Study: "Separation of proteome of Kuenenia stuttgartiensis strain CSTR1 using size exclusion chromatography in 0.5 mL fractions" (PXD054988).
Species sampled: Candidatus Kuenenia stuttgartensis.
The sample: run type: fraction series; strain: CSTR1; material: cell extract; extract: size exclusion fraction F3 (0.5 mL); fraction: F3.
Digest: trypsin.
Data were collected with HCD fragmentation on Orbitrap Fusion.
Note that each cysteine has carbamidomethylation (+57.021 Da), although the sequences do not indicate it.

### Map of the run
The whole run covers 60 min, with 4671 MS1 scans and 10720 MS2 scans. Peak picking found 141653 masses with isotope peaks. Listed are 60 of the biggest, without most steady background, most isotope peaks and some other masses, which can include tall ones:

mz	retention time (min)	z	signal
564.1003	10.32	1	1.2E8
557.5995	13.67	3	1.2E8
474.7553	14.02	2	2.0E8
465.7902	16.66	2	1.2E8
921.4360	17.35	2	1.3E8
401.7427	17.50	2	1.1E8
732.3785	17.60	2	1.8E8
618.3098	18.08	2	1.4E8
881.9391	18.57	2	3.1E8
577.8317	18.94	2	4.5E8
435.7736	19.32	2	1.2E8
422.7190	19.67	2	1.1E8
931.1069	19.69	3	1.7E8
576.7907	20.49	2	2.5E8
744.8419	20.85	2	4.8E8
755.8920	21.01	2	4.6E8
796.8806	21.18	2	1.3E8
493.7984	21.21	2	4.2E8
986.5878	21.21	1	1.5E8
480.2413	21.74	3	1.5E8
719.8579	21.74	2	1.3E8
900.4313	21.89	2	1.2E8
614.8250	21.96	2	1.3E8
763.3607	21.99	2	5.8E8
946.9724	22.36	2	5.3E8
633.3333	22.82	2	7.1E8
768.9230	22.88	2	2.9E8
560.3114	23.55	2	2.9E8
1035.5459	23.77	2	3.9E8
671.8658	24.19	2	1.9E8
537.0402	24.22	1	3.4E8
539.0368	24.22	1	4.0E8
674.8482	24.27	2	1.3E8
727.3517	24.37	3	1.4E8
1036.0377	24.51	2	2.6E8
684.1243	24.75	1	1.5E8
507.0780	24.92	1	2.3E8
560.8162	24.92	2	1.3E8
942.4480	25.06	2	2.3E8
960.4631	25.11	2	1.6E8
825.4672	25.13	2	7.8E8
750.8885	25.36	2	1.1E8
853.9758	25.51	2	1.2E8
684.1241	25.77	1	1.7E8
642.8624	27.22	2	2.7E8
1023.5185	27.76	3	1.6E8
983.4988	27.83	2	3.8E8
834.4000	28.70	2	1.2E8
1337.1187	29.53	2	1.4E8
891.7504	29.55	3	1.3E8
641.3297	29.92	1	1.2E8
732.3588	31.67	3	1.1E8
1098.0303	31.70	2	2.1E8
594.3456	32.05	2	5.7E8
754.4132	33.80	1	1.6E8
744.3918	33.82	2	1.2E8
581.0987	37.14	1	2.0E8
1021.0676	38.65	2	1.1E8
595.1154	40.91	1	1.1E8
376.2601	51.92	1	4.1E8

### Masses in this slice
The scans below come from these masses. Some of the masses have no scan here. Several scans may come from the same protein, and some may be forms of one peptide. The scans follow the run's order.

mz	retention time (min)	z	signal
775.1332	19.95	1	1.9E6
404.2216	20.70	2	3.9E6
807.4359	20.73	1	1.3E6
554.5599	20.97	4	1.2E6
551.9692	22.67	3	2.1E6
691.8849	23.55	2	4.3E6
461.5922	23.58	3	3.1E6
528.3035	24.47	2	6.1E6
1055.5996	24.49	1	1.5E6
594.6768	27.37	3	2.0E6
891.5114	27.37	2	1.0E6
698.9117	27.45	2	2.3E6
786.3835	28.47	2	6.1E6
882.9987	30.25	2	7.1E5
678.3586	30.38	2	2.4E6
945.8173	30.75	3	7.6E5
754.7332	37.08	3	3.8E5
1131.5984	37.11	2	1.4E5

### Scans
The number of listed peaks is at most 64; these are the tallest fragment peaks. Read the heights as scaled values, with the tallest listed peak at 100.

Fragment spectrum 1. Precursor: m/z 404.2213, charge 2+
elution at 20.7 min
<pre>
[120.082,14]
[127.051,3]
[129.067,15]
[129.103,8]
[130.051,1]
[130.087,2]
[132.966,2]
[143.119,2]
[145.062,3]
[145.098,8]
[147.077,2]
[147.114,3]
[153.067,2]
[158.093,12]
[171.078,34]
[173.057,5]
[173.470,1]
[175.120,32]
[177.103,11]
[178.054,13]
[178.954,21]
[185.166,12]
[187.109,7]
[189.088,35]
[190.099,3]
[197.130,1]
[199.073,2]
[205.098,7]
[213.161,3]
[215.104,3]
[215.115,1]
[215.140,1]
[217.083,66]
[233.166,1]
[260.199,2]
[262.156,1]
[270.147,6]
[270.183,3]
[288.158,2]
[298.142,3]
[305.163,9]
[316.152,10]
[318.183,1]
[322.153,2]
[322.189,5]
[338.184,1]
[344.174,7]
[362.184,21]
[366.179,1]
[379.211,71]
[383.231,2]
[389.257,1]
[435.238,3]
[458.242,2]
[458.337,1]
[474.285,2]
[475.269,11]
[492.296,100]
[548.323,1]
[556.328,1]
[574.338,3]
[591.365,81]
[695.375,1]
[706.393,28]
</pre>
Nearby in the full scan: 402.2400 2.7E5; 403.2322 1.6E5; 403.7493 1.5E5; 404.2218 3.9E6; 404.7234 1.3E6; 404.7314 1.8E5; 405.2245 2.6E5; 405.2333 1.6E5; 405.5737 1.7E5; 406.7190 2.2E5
Marked peaks: y1 +R at 175.120 | y2 +F at 322.189 | y3 +G at 379.211 | y4 +I at 492.296 | y5 +V at 591.365 | y6 +D at 706.393 | b2 +TD at 217.083 | b3 +V at 316.152 | y1-NH3 at 158.093 | y2-NH3 at 305.163 | y3-NH3 at 362.184 | y4-H2O at 474.285 | y4-NH3 at 475.269 | y5-NH3 at 574.338 | b2-H2O at 199.073 | b3-H2O at 298.142 | a2 at 189.088 | a3 at 288.158 | int GF-CO at 177.103 | int VI-CO at 185.166 | int DV-CO at 187.109 | int GF at 205.098 | int VI at 213.161 | int DV at 215.104 | int VIG at 270.183 | int IGF at 318.183 | immonium F at 120.082
Sequence: TDVIGFR, 99%

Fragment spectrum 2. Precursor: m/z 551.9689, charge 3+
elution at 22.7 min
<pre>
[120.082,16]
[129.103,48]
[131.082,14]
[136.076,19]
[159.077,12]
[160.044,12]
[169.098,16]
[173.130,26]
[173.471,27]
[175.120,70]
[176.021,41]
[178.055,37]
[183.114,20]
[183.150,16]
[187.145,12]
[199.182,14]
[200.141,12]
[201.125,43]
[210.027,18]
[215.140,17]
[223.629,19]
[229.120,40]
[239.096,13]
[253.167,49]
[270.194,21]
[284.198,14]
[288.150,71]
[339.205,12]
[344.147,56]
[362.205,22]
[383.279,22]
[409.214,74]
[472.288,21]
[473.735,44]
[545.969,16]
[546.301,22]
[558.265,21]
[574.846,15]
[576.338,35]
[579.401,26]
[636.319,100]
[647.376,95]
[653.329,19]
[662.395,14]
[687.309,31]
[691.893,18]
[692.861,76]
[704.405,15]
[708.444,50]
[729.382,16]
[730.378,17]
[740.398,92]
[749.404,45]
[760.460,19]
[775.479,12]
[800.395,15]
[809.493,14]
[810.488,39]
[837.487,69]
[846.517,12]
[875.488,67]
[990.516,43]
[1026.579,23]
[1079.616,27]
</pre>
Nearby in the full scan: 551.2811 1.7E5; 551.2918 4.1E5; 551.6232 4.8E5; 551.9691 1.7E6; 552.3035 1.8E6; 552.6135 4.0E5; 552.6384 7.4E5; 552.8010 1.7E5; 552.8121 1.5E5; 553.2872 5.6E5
Marked peaks: y1 +R at 175.120 | y3 2+ +RD at 223.629 | y4 2+ +E at 288.150 | y6 2+ +LE at 409.214 | y7 2+ +E at 473.735 | y10 2+ +PVE at 636.319 | y11 2+ +I at 692.861 | b2 +IR at 270.194 | b3 +I at 383.279 | b5 +PV at 579.401 | b6 +E at 708.444 | b7 +E at 837.487 | b9 +LE at 1079.616 | b12 2+ +ERD at 740.398 | y4-NH3 at 558.265 | y5-NH3 at 687.309 | y6-NH3 at 800.395 | b2-NH3 at 253.167 | a7 at 809.493 | precursor-H2O 3+ at 545.969 | precursor-NH3 3+ at 546.301 | int VE-CO at 201.125 | int VE at 229.120
Sequence: IRIPVEELEERDR, 99%

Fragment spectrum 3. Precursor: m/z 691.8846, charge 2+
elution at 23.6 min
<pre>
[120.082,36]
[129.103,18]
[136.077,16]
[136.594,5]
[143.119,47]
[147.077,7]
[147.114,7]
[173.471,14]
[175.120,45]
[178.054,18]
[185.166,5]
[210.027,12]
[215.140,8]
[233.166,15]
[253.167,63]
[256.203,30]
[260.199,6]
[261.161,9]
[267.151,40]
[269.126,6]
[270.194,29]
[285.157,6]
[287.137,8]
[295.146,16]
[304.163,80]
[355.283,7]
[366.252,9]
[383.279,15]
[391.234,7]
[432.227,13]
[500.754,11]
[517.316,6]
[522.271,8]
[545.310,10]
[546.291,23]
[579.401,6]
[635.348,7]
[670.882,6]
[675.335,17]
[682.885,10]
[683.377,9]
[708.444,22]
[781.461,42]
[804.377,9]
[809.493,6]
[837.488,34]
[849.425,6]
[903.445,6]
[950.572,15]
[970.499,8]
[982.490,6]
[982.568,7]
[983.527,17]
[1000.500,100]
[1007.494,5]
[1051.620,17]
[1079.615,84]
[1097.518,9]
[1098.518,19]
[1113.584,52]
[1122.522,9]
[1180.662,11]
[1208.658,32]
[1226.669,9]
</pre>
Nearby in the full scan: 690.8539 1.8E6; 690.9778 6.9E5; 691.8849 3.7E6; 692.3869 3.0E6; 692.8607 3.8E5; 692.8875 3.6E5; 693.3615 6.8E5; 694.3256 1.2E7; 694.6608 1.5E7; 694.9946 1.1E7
Against scan 2, this peptide measures about 271.13 Da lighter. The peaks in common include scan 2's b2, b3, b5, b6, b7, b9 and y1. Shifted by that mass, divided by the ion's charge: that scan's y10 2+ to 500.754 (y8 2+ here).
Marked peaks: y1 +R at 175.120 | y2 +E at 304.163 | y4 +LE at 546.291 | y5 +E at 675.335 | y6 +E at 804.377 | y7 +V at 903.445 | y8 +P at 1000.500 | y8 2+ at 500.754 | y9 +I at 1113.584 | y10 2+ +R at 635.348 | b2 +IR at 270.194 | b3 +I at 383.279 | b5 +PV at 579.401 | b6 +E at 708.444 | b7 +E at 837.488 | b8 +L at 950.572 | b9 +E at 1079.615 | b10 +E at 1208.658 | y2-NH3 at 287.137 | y8-H2O at 982.490 | b2-NH3 at 253.167 | b3-NH3 at 366.252 | a3 at 355.283 | a7 at 809.493 | a9 at 1051.620 | a10 at 1180.662 | precursor-H2O 2+ at 682.885 | precursor-NH3 2+ at 683.377
Sequence: IRIPVEELEER, 99%

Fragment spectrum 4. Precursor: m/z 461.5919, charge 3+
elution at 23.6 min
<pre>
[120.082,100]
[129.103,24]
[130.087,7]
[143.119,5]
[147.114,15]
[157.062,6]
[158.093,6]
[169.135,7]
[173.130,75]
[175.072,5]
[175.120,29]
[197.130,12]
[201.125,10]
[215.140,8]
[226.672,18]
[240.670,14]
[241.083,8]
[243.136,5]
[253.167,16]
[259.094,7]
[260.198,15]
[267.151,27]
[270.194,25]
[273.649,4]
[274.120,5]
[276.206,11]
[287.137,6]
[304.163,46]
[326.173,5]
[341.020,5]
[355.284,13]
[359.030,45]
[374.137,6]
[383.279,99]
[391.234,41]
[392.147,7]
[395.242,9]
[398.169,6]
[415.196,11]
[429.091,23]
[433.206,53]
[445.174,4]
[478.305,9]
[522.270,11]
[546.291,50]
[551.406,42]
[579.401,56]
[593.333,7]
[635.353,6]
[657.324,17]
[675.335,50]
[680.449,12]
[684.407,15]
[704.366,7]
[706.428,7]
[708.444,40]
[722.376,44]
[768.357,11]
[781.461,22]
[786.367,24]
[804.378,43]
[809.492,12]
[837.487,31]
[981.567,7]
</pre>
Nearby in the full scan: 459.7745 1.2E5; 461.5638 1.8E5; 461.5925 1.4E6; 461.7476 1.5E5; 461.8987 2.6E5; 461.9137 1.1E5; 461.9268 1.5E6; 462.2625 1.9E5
Same neutral mass as scan 3, in a different charge state and at about the same time. Shared peaks include scan 3's b6, b7, y1, y2, y4, y5, y6 and y10 2+.
Marked peaks: y1 +R at 175.120 | y2 +E at 304.163 | y3 +E at 433.206 | y4 +L at 546.291 | y4 2+ at 273.649 | y5 +E at 675.335 | y6 +E at 804.378 | y10 2+ at 635.353 | b2 +IR at 270.194 | b3 +I at 383.279 | b4 2+ +P at 240.670 | b5 +V at 579.401 | b6 +E at 708.444 | b7 +E at 837.487 | y1-NH3 at 158.093 | y2-NH3 at 287.137 | y3-H2O at 415.196 | y5-H2O at 657.324 | y6-H2O at 786.367 | b2-NH3 at 253.167 | a3 at 355.284 | a5 at 551.406 | a6 at 680.449 | a7 at 809.492 | int PV-CO at 169.135 | int PV at 197.130 | int EL-CO at 215.140 | int EE-H2O at 241.083 | int EL at 243.136 | int EE at 259.094 | int PVE at 326.173
Sequence: IRIPVEELEER, 99%

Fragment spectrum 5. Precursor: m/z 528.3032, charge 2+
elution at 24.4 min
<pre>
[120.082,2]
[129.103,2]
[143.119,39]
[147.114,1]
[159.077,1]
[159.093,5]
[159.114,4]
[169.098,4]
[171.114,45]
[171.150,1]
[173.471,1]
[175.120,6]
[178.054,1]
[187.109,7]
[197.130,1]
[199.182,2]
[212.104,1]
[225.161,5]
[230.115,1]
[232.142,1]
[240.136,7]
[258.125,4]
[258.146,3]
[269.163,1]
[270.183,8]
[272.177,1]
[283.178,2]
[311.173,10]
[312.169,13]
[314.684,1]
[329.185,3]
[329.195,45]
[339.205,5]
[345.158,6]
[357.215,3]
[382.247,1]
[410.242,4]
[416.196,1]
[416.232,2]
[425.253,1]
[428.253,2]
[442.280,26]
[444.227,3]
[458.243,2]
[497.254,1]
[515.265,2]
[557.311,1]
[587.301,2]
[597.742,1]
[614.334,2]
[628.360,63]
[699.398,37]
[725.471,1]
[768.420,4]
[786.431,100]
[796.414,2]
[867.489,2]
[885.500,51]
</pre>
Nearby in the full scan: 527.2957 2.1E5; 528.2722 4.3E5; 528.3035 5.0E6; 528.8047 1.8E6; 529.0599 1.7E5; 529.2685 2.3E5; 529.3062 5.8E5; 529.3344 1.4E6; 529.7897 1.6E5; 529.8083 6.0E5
Marked peaks: y1 +R at 175.120 | y2 +G at 232.142 | y3 +P at 329.195 | y4 +I at 442.280 | y5 +W at 628.360 | y5 2+ at 314.684 | y6 +A at 699.398 | y7 +S at 786.431 | y8 +V at 885.500 | b2 +AV at 171.114 | b3 +V at 270.183 | b4 +S at 357.215 | b5 +A at 428.253 | b6 +W at 614.334 | y3-NH3 at 312.169 | y4-NH3 at 425.253 | y7-H2O at 768.420 | y8-H2O at 867.489 | b4-H2O at 339.205 | b5-H2O at 410.242 | a2 at 143.119 | int SA at 159.077 | int VS-CO at 159.114 | int VS-H2O at 169.098 | int VS at 187.109 | int VSA-H2O at 240.136 | int AW at 258.125 | int VSA at 258.146 | int SAW at 345.158 | int VSAW at 444.227 | int SAWI at 458.243 | immonium W at 159.093
Sequence: AVVSAWIPGR, 99%

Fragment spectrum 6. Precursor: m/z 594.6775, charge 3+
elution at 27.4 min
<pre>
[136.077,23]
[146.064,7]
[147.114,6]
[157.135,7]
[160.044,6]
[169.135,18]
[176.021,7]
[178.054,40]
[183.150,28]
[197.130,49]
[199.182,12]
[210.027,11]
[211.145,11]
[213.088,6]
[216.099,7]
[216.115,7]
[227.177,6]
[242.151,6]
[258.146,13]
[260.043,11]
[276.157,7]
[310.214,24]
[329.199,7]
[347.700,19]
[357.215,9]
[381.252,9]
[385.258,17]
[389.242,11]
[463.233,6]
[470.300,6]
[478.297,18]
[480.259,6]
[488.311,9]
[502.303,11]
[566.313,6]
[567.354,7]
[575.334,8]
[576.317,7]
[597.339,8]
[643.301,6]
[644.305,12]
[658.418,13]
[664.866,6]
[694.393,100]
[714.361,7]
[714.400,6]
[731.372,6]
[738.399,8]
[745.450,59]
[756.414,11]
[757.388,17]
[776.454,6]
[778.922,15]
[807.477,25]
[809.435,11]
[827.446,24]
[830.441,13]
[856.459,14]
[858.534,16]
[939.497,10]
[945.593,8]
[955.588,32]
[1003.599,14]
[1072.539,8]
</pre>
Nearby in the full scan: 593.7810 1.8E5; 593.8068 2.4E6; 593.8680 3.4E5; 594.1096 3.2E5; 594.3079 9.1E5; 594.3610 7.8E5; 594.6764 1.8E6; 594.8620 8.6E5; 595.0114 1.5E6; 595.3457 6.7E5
Marked peaks: y1 +K at 147.114 | y2 +E at 276.157 | y3 +I at 389.242 | y4 +V at 488.311 | y6 +GI at 658.418 | y7 +S at 745.450 | y8 +I at 858.534 | y9 +P at 955.588 | y9 2+ at 478.297 | b4 at 480.259 | b6 +IY at 756.414 | b7 +A at 827.446 | y2-H2O at 258.146 | y4-H2O at 470.300 | b4-NH3 at 463.233 | b5-H2O at 575.334 | b5-NH3 at 576.317 | b6-H2O at 738.399 | b7-H2O at 809.435 | int SGIV at 357.215 | int PISGIV at 567.354 | immonium Y at 136.077
Sequence: QHTIIYAPISGIVIEK, 99%

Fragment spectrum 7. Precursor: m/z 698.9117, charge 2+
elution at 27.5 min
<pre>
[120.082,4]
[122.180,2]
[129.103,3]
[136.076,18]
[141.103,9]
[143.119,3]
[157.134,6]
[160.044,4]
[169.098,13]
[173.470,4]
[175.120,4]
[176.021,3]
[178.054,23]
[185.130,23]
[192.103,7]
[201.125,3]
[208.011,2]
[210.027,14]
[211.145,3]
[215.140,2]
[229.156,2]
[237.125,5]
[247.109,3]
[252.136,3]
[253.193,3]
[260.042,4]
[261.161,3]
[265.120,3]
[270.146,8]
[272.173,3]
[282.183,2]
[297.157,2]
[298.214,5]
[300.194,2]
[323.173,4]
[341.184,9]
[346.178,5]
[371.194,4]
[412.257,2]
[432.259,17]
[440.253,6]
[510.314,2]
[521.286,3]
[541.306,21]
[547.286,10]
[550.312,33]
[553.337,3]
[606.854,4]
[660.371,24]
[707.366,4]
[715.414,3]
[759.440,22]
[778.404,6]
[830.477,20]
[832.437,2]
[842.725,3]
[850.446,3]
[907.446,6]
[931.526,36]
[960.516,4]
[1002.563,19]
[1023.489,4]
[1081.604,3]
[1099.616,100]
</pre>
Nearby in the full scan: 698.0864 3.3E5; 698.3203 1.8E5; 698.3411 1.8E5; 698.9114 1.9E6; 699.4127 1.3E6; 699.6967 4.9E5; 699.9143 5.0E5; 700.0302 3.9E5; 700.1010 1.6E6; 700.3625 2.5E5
Marked peaks: y1 +R at 175.120 | y4 +TGV at 432.259 | y5 +D at 547.286 | y6 +L at 660.371 | y7 +V at 759.440 | y8 +A at 830.477 | y9 +T at 931.526 | y10 +A at 1002.563 | y11 +P at 1099.616 | y11 2+ at 550.312 | y12 2+ +I at 606.854 | b2 +LA at 185.130 | b3 +I at 298.214 | y11-H2O at 1081.604 | y11-H2O 2+ at 541.306 | a2 at 157.134 | int PA-CO at 141.103 | int PA at 169.098 | int IP at 211.145 | int PAT-H2O at 252.136 | int PAT at 270.146 | int AIP at 282.183 | int PATA at 341.184 | int PATAV at 440.253 | int PATAVL at 553.337
Sequence: LAIPATAVLDTGVR, 99%

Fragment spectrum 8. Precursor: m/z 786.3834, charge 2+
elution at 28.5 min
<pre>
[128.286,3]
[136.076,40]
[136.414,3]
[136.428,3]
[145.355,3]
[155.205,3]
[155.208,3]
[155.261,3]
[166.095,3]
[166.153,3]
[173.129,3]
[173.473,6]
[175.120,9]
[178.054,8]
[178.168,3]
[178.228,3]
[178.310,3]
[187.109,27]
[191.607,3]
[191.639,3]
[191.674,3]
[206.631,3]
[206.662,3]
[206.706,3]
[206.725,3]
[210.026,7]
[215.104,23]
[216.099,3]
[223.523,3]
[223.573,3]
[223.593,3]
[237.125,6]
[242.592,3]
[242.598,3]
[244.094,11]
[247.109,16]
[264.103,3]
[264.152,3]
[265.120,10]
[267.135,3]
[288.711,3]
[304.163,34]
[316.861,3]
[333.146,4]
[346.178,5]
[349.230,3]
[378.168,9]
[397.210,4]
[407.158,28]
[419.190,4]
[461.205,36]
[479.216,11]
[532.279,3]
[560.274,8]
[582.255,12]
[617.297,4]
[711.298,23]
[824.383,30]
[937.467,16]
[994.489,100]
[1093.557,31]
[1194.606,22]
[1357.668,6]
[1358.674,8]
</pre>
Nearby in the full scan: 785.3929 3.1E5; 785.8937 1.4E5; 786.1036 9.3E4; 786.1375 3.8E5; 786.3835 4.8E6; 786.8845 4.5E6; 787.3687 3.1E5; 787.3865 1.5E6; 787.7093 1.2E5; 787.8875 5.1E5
Marked peaks: y1 +R at 175.120 | y2 +E at 304.163 | y3 +D at 419.190 | y4 +Y at 582.255 | y5 +E at 711.298 | y6 +I at 824.383 | y7 +L at 937.467 | y8 +G at 994.489 | y9 +V at 1093.557 | y10 +T at 1194.606 | y11 +Y at 1357.668 | b2 +DV at 215.104 | b3 +Y at 378.168 | b4 +T at 479.216 | b4-H2O at 461.205 | b5-H2O at 560.274 | b6-H2O at 617.297 | a2 at 187.109 | int YT-CO at 237.125 | int YT-H2O at 247.109 | int YT at 265.120 | immonium Y at 136.076 | y11 isotope at 1358.674
Sequence: DVYTVGLIEYDER, 99%

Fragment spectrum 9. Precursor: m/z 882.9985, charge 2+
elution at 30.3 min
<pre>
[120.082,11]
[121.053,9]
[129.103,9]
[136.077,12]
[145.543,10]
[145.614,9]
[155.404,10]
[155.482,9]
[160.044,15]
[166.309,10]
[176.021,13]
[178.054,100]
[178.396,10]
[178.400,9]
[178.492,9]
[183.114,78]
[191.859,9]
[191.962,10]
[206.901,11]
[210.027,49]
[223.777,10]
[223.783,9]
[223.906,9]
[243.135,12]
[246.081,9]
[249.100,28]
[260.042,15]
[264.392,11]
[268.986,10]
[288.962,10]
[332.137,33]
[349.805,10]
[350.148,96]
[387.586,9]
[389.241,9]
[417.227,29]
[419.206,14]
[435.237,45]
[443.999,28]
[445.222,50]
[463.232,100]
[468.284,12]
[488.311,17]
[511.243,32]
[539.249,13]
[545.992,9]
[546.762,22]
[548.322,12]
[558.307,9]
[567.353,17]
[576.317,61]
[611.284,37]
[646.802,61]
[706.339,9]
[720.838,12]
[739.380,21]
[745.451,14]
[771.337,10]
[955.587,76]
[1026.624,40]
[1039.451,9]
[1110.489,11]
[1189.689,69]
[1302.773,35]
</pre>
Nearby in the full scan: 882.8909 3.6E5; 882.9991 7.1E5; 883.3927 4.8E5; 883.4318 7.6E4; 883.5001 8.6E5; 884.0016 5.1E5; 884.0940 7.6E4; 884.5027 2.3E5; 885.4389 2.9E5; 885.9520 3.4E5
Relative to scan 6, this peptide measures about 17.03 Da lighter. The peaks in common include scan 6's y3, y4, y7 and y9. Moved by the same mass: scan 6's b4 to 463.232, b6 to 739.380.
Marked peaks: y3 +IEK at 389.241 | y4 +V at 488.311 | y7 +SGI at 745.451 | y9 +PI at 955.587 | y10 +A at 1026.624 | y11 +Y at 1189.689 | y12 +I at 1302.773 | b2 +[-17.0265]-QH at 249.100 | b3 +T at 350.148 | b4 +I at 463.232 | b5 +I at 576.317 | b6 +Y at 739.380 | y1-H2O at 129.103 | b3-H2O at 332.137 | b4-H2O at 445.222 | b5-H2O at 558.307 | a4 at 435.237 | a5 at 548.322 | int IE at 243.135 | int PISGI at 468.284 | int PISGIV at 567.353 | immonium Y at 136.077
Sequence: [-17.0265]-QHTIIYAPISGIVIEK, 99%

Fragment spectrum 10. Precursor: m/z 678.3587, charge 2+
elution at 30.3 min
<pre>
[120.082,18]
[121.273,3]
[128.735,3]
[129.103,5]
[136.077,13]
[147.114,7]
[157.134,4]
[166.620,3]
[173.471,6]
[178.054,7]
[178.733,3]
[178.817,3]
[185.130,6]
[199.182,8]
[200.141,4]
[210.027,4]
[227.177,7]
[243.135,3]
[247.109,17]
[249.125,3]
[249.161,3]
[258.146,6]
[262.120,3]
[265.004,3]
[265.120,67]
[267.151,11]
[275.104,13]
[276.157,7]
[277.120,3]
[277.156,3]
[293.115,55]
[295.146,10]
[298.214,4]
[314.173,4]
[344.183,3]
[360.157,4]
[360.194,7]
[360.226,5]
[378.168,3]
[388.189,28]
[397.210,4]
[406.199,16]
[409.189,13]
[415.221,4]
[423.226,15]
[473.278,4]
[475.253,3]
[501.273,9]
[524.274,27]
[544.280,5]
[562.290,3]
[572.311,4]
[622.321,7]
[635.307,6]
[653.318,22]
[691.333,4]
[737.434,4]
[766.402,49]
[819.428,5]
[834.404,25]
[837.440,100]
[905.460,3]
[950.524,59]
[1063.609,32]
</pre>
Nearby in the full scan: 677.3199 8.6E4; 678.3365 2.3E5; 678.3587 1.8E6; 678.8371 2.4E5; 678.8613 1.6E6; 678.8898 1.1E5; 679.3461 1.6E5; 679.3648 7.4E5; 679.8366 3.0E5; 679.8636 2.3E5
Marked peaks: y1 +K at 147.114 | y2 +E at 276.157 | y3 +F at 423.226 | y4 +T at 524.274 | y5 +E at 653.318 | y6 +L at 766.402 | y7 +A at 837.440 | y8 +L at 950.524 | y9 +L at 1063.609 | b2 +EY at 293.115 | b3 +L at 406.199 | y1-H2O at 129.103 | y2-H2O at 258.146 | y5-H2O at 635.307 | y7-H2O at 819.428 | b2-H2O at 275.104 | b3-H2O at 388.189 | b4-H2O at 501.273 | b5-H2O at 572.311 | a2 at 265.120 | int LA-CO at 157.134 | int LA at 185.130 | int LL-CO at 199.182 | int LL at 227.177 | int LE at 243.135 | int TF at 249.125 | int YL-CO at 249.161 | int FE at 277.120 | int YL at 277.156 | int LLA at 298.214 | int ALE at 314.173 | int LET at 344.183 | int ETF-H2O at 360.157 | int ETF at 378.168 | int ALET at 415.221 | immonium F at 120.082 | immonium Y at 136.077
Sequence: EYLLALETFEK, 99%

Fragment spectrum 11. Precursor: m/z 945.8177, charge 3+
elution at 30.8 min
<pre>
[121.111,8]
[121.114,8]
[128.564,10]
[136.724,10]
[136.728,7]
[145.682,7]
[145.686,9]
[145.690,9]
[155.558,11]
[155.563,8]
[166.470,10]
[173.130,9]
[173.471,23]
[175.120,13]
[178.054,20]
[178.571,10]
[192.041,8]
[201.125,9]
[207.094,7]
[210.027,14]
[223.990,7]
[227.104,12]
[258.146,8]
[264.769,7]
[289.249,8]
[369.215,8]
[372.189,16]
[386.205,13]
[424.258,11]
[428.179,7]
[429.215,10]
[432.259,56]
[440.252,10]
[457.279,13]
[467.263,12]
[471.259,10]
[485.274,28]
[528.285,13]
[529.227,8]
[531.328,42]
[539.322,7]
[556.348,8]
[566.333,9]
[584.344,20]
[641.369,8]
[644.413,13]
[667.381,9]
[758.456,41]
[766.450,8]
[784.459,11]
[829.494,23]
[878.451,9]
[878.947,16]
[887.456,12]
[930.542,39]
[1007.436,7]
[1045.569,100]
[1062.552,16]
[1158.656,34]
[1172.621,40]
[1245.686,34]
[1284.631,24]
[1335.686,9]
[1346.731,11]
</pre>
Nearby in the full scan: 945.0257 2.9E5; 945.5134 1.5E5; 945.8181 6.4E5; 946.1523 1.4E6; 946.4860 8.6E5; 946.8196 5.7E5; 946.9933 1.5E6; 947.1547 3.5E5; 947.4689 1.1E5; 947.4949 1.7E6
Marked peaks: no ion series assigned
Sequence: none found

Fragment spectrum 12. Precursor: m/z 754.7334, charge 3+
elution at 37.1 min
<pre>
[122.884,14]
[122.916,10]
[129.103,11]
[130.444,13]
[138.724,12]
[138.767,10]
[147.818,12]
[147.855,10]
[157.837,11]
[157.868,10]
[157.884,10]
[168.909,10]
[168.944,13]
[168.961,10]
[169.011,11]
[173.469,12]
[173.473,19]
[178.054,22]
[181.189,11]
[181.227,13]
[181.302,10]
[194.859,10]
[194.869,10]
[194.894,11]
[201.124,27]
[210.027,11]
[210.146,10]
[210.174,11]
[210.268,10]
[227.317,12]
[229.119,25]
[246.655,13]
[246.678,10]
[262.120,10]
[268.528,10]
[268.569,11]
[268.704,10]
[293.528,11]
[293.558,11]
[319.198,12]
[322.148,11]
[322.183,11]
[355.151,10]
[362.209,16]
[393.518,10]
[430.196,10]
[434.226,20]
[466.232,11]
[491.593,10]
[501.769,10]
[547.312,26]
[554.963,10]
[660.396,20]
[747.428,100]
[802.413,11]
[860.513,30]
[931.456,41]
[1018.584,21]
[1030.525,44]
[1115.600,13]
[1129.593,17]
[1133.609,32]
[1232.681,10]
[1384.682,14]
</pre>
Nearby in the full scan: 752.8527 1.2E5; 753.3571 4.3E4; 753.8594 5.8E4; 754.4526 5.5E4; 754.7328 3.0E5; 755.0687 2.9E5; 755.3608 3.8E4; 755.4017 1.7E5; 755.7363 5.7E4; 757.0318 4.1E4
Marked peaks: y3 +ATK at 319.198 | y4 +D at 434.226 | y5 +I at 547.312 | y6 +L at 660.396 | y7 +S at 747.428 | y8 +I at 860.513 | y10 +GT at 1018.584 | y11 +D at 1133.609 | y12 +V at 1232.681 | b2 +VE at 229.119 | b4 +NS at 430.196 | b7 +PFK at 802.413 | b8 +E at 931.456 | b8 2+ at 466.232 | b9 +V at 1030.525 | b10 +V at 1129.593 | y1-H2O at 129.103 | y11-H2O at 1115.600 | b13-H2O at 1384.682 | a2 at 201.124
Sequence: VENSPFKEVVDGTISLIDATK, 98%

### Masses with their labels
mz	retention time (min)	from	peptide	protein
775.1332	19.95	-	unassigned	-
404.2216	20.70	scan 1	TDVIGFR	Uncharacterized protein (Q1Q4X4)
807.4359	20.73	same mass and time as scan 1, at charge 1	TDVIGFR	Uncharacterized protein (Q1Q4X4)
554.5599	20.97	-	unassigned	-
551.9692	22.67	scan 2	IRIPVEELEERDR	Uncharacterized protein (Q1Q4X4)
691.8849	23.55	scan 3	IRIPVEELEER	Uncharacterized protein (Q1Q4X4)
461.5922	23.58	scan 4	IRIPVEELEER	Uncharacterized protein (Q1Q4X4)
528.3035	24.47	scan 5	AVVSAWIPGR	Uncharacterized protein (Q1Q4X4)
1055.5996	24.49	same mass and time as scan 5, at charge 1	AVVSAWIPGR	Uncharacterized protein (Q1Q4X4)
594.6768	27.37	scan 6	QHTIIYAPISGIVIEK	Uncharacterized protein (Q1Q4X4)
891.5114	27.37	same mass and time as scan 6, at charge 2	QHTIIYAPISGIVIEK	Uncharacterized protein (Q1Q4X4)
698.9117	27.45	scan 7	LAIPATAVLDTGVR	Uncharacterized protein (Q1Q4X4)
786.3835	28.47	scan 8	DVYTVGLIEYDER	Uncharacterized protein (Q1Q4X4)
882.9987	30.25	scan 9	[-17.0265]-QHTIIYAPISGIVIEK	Uncharacterized protein (Q1Q4X4)
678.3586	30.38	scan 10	EYLLALETFEK	Uncharacterized protein (Q1Q4X4)
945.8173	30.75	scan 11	unassigned	-
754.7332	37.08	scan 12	VENSPFKEVVDGTISLIDATK	Uncharacterized protein (Q1Q4X4)
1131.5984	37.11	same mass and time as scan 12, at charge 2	VENSPFKEVVDGTISLIDATK	Uncharacterized protein (Q1Q4X4)

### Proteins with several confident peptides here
- Scans 1, 2, 3, 4, 5, 6, 7, 8, 9, 10 and 12: 9 peptides of Uncharacterized protein (KsCSTR_31700, Q1Q4X4, Kuenenia stuttgartiensis). These scans cover residues 120-126, 131-143, 146-155, 188-219, 243-258, 354-366 and 575-588 of its 659 residues.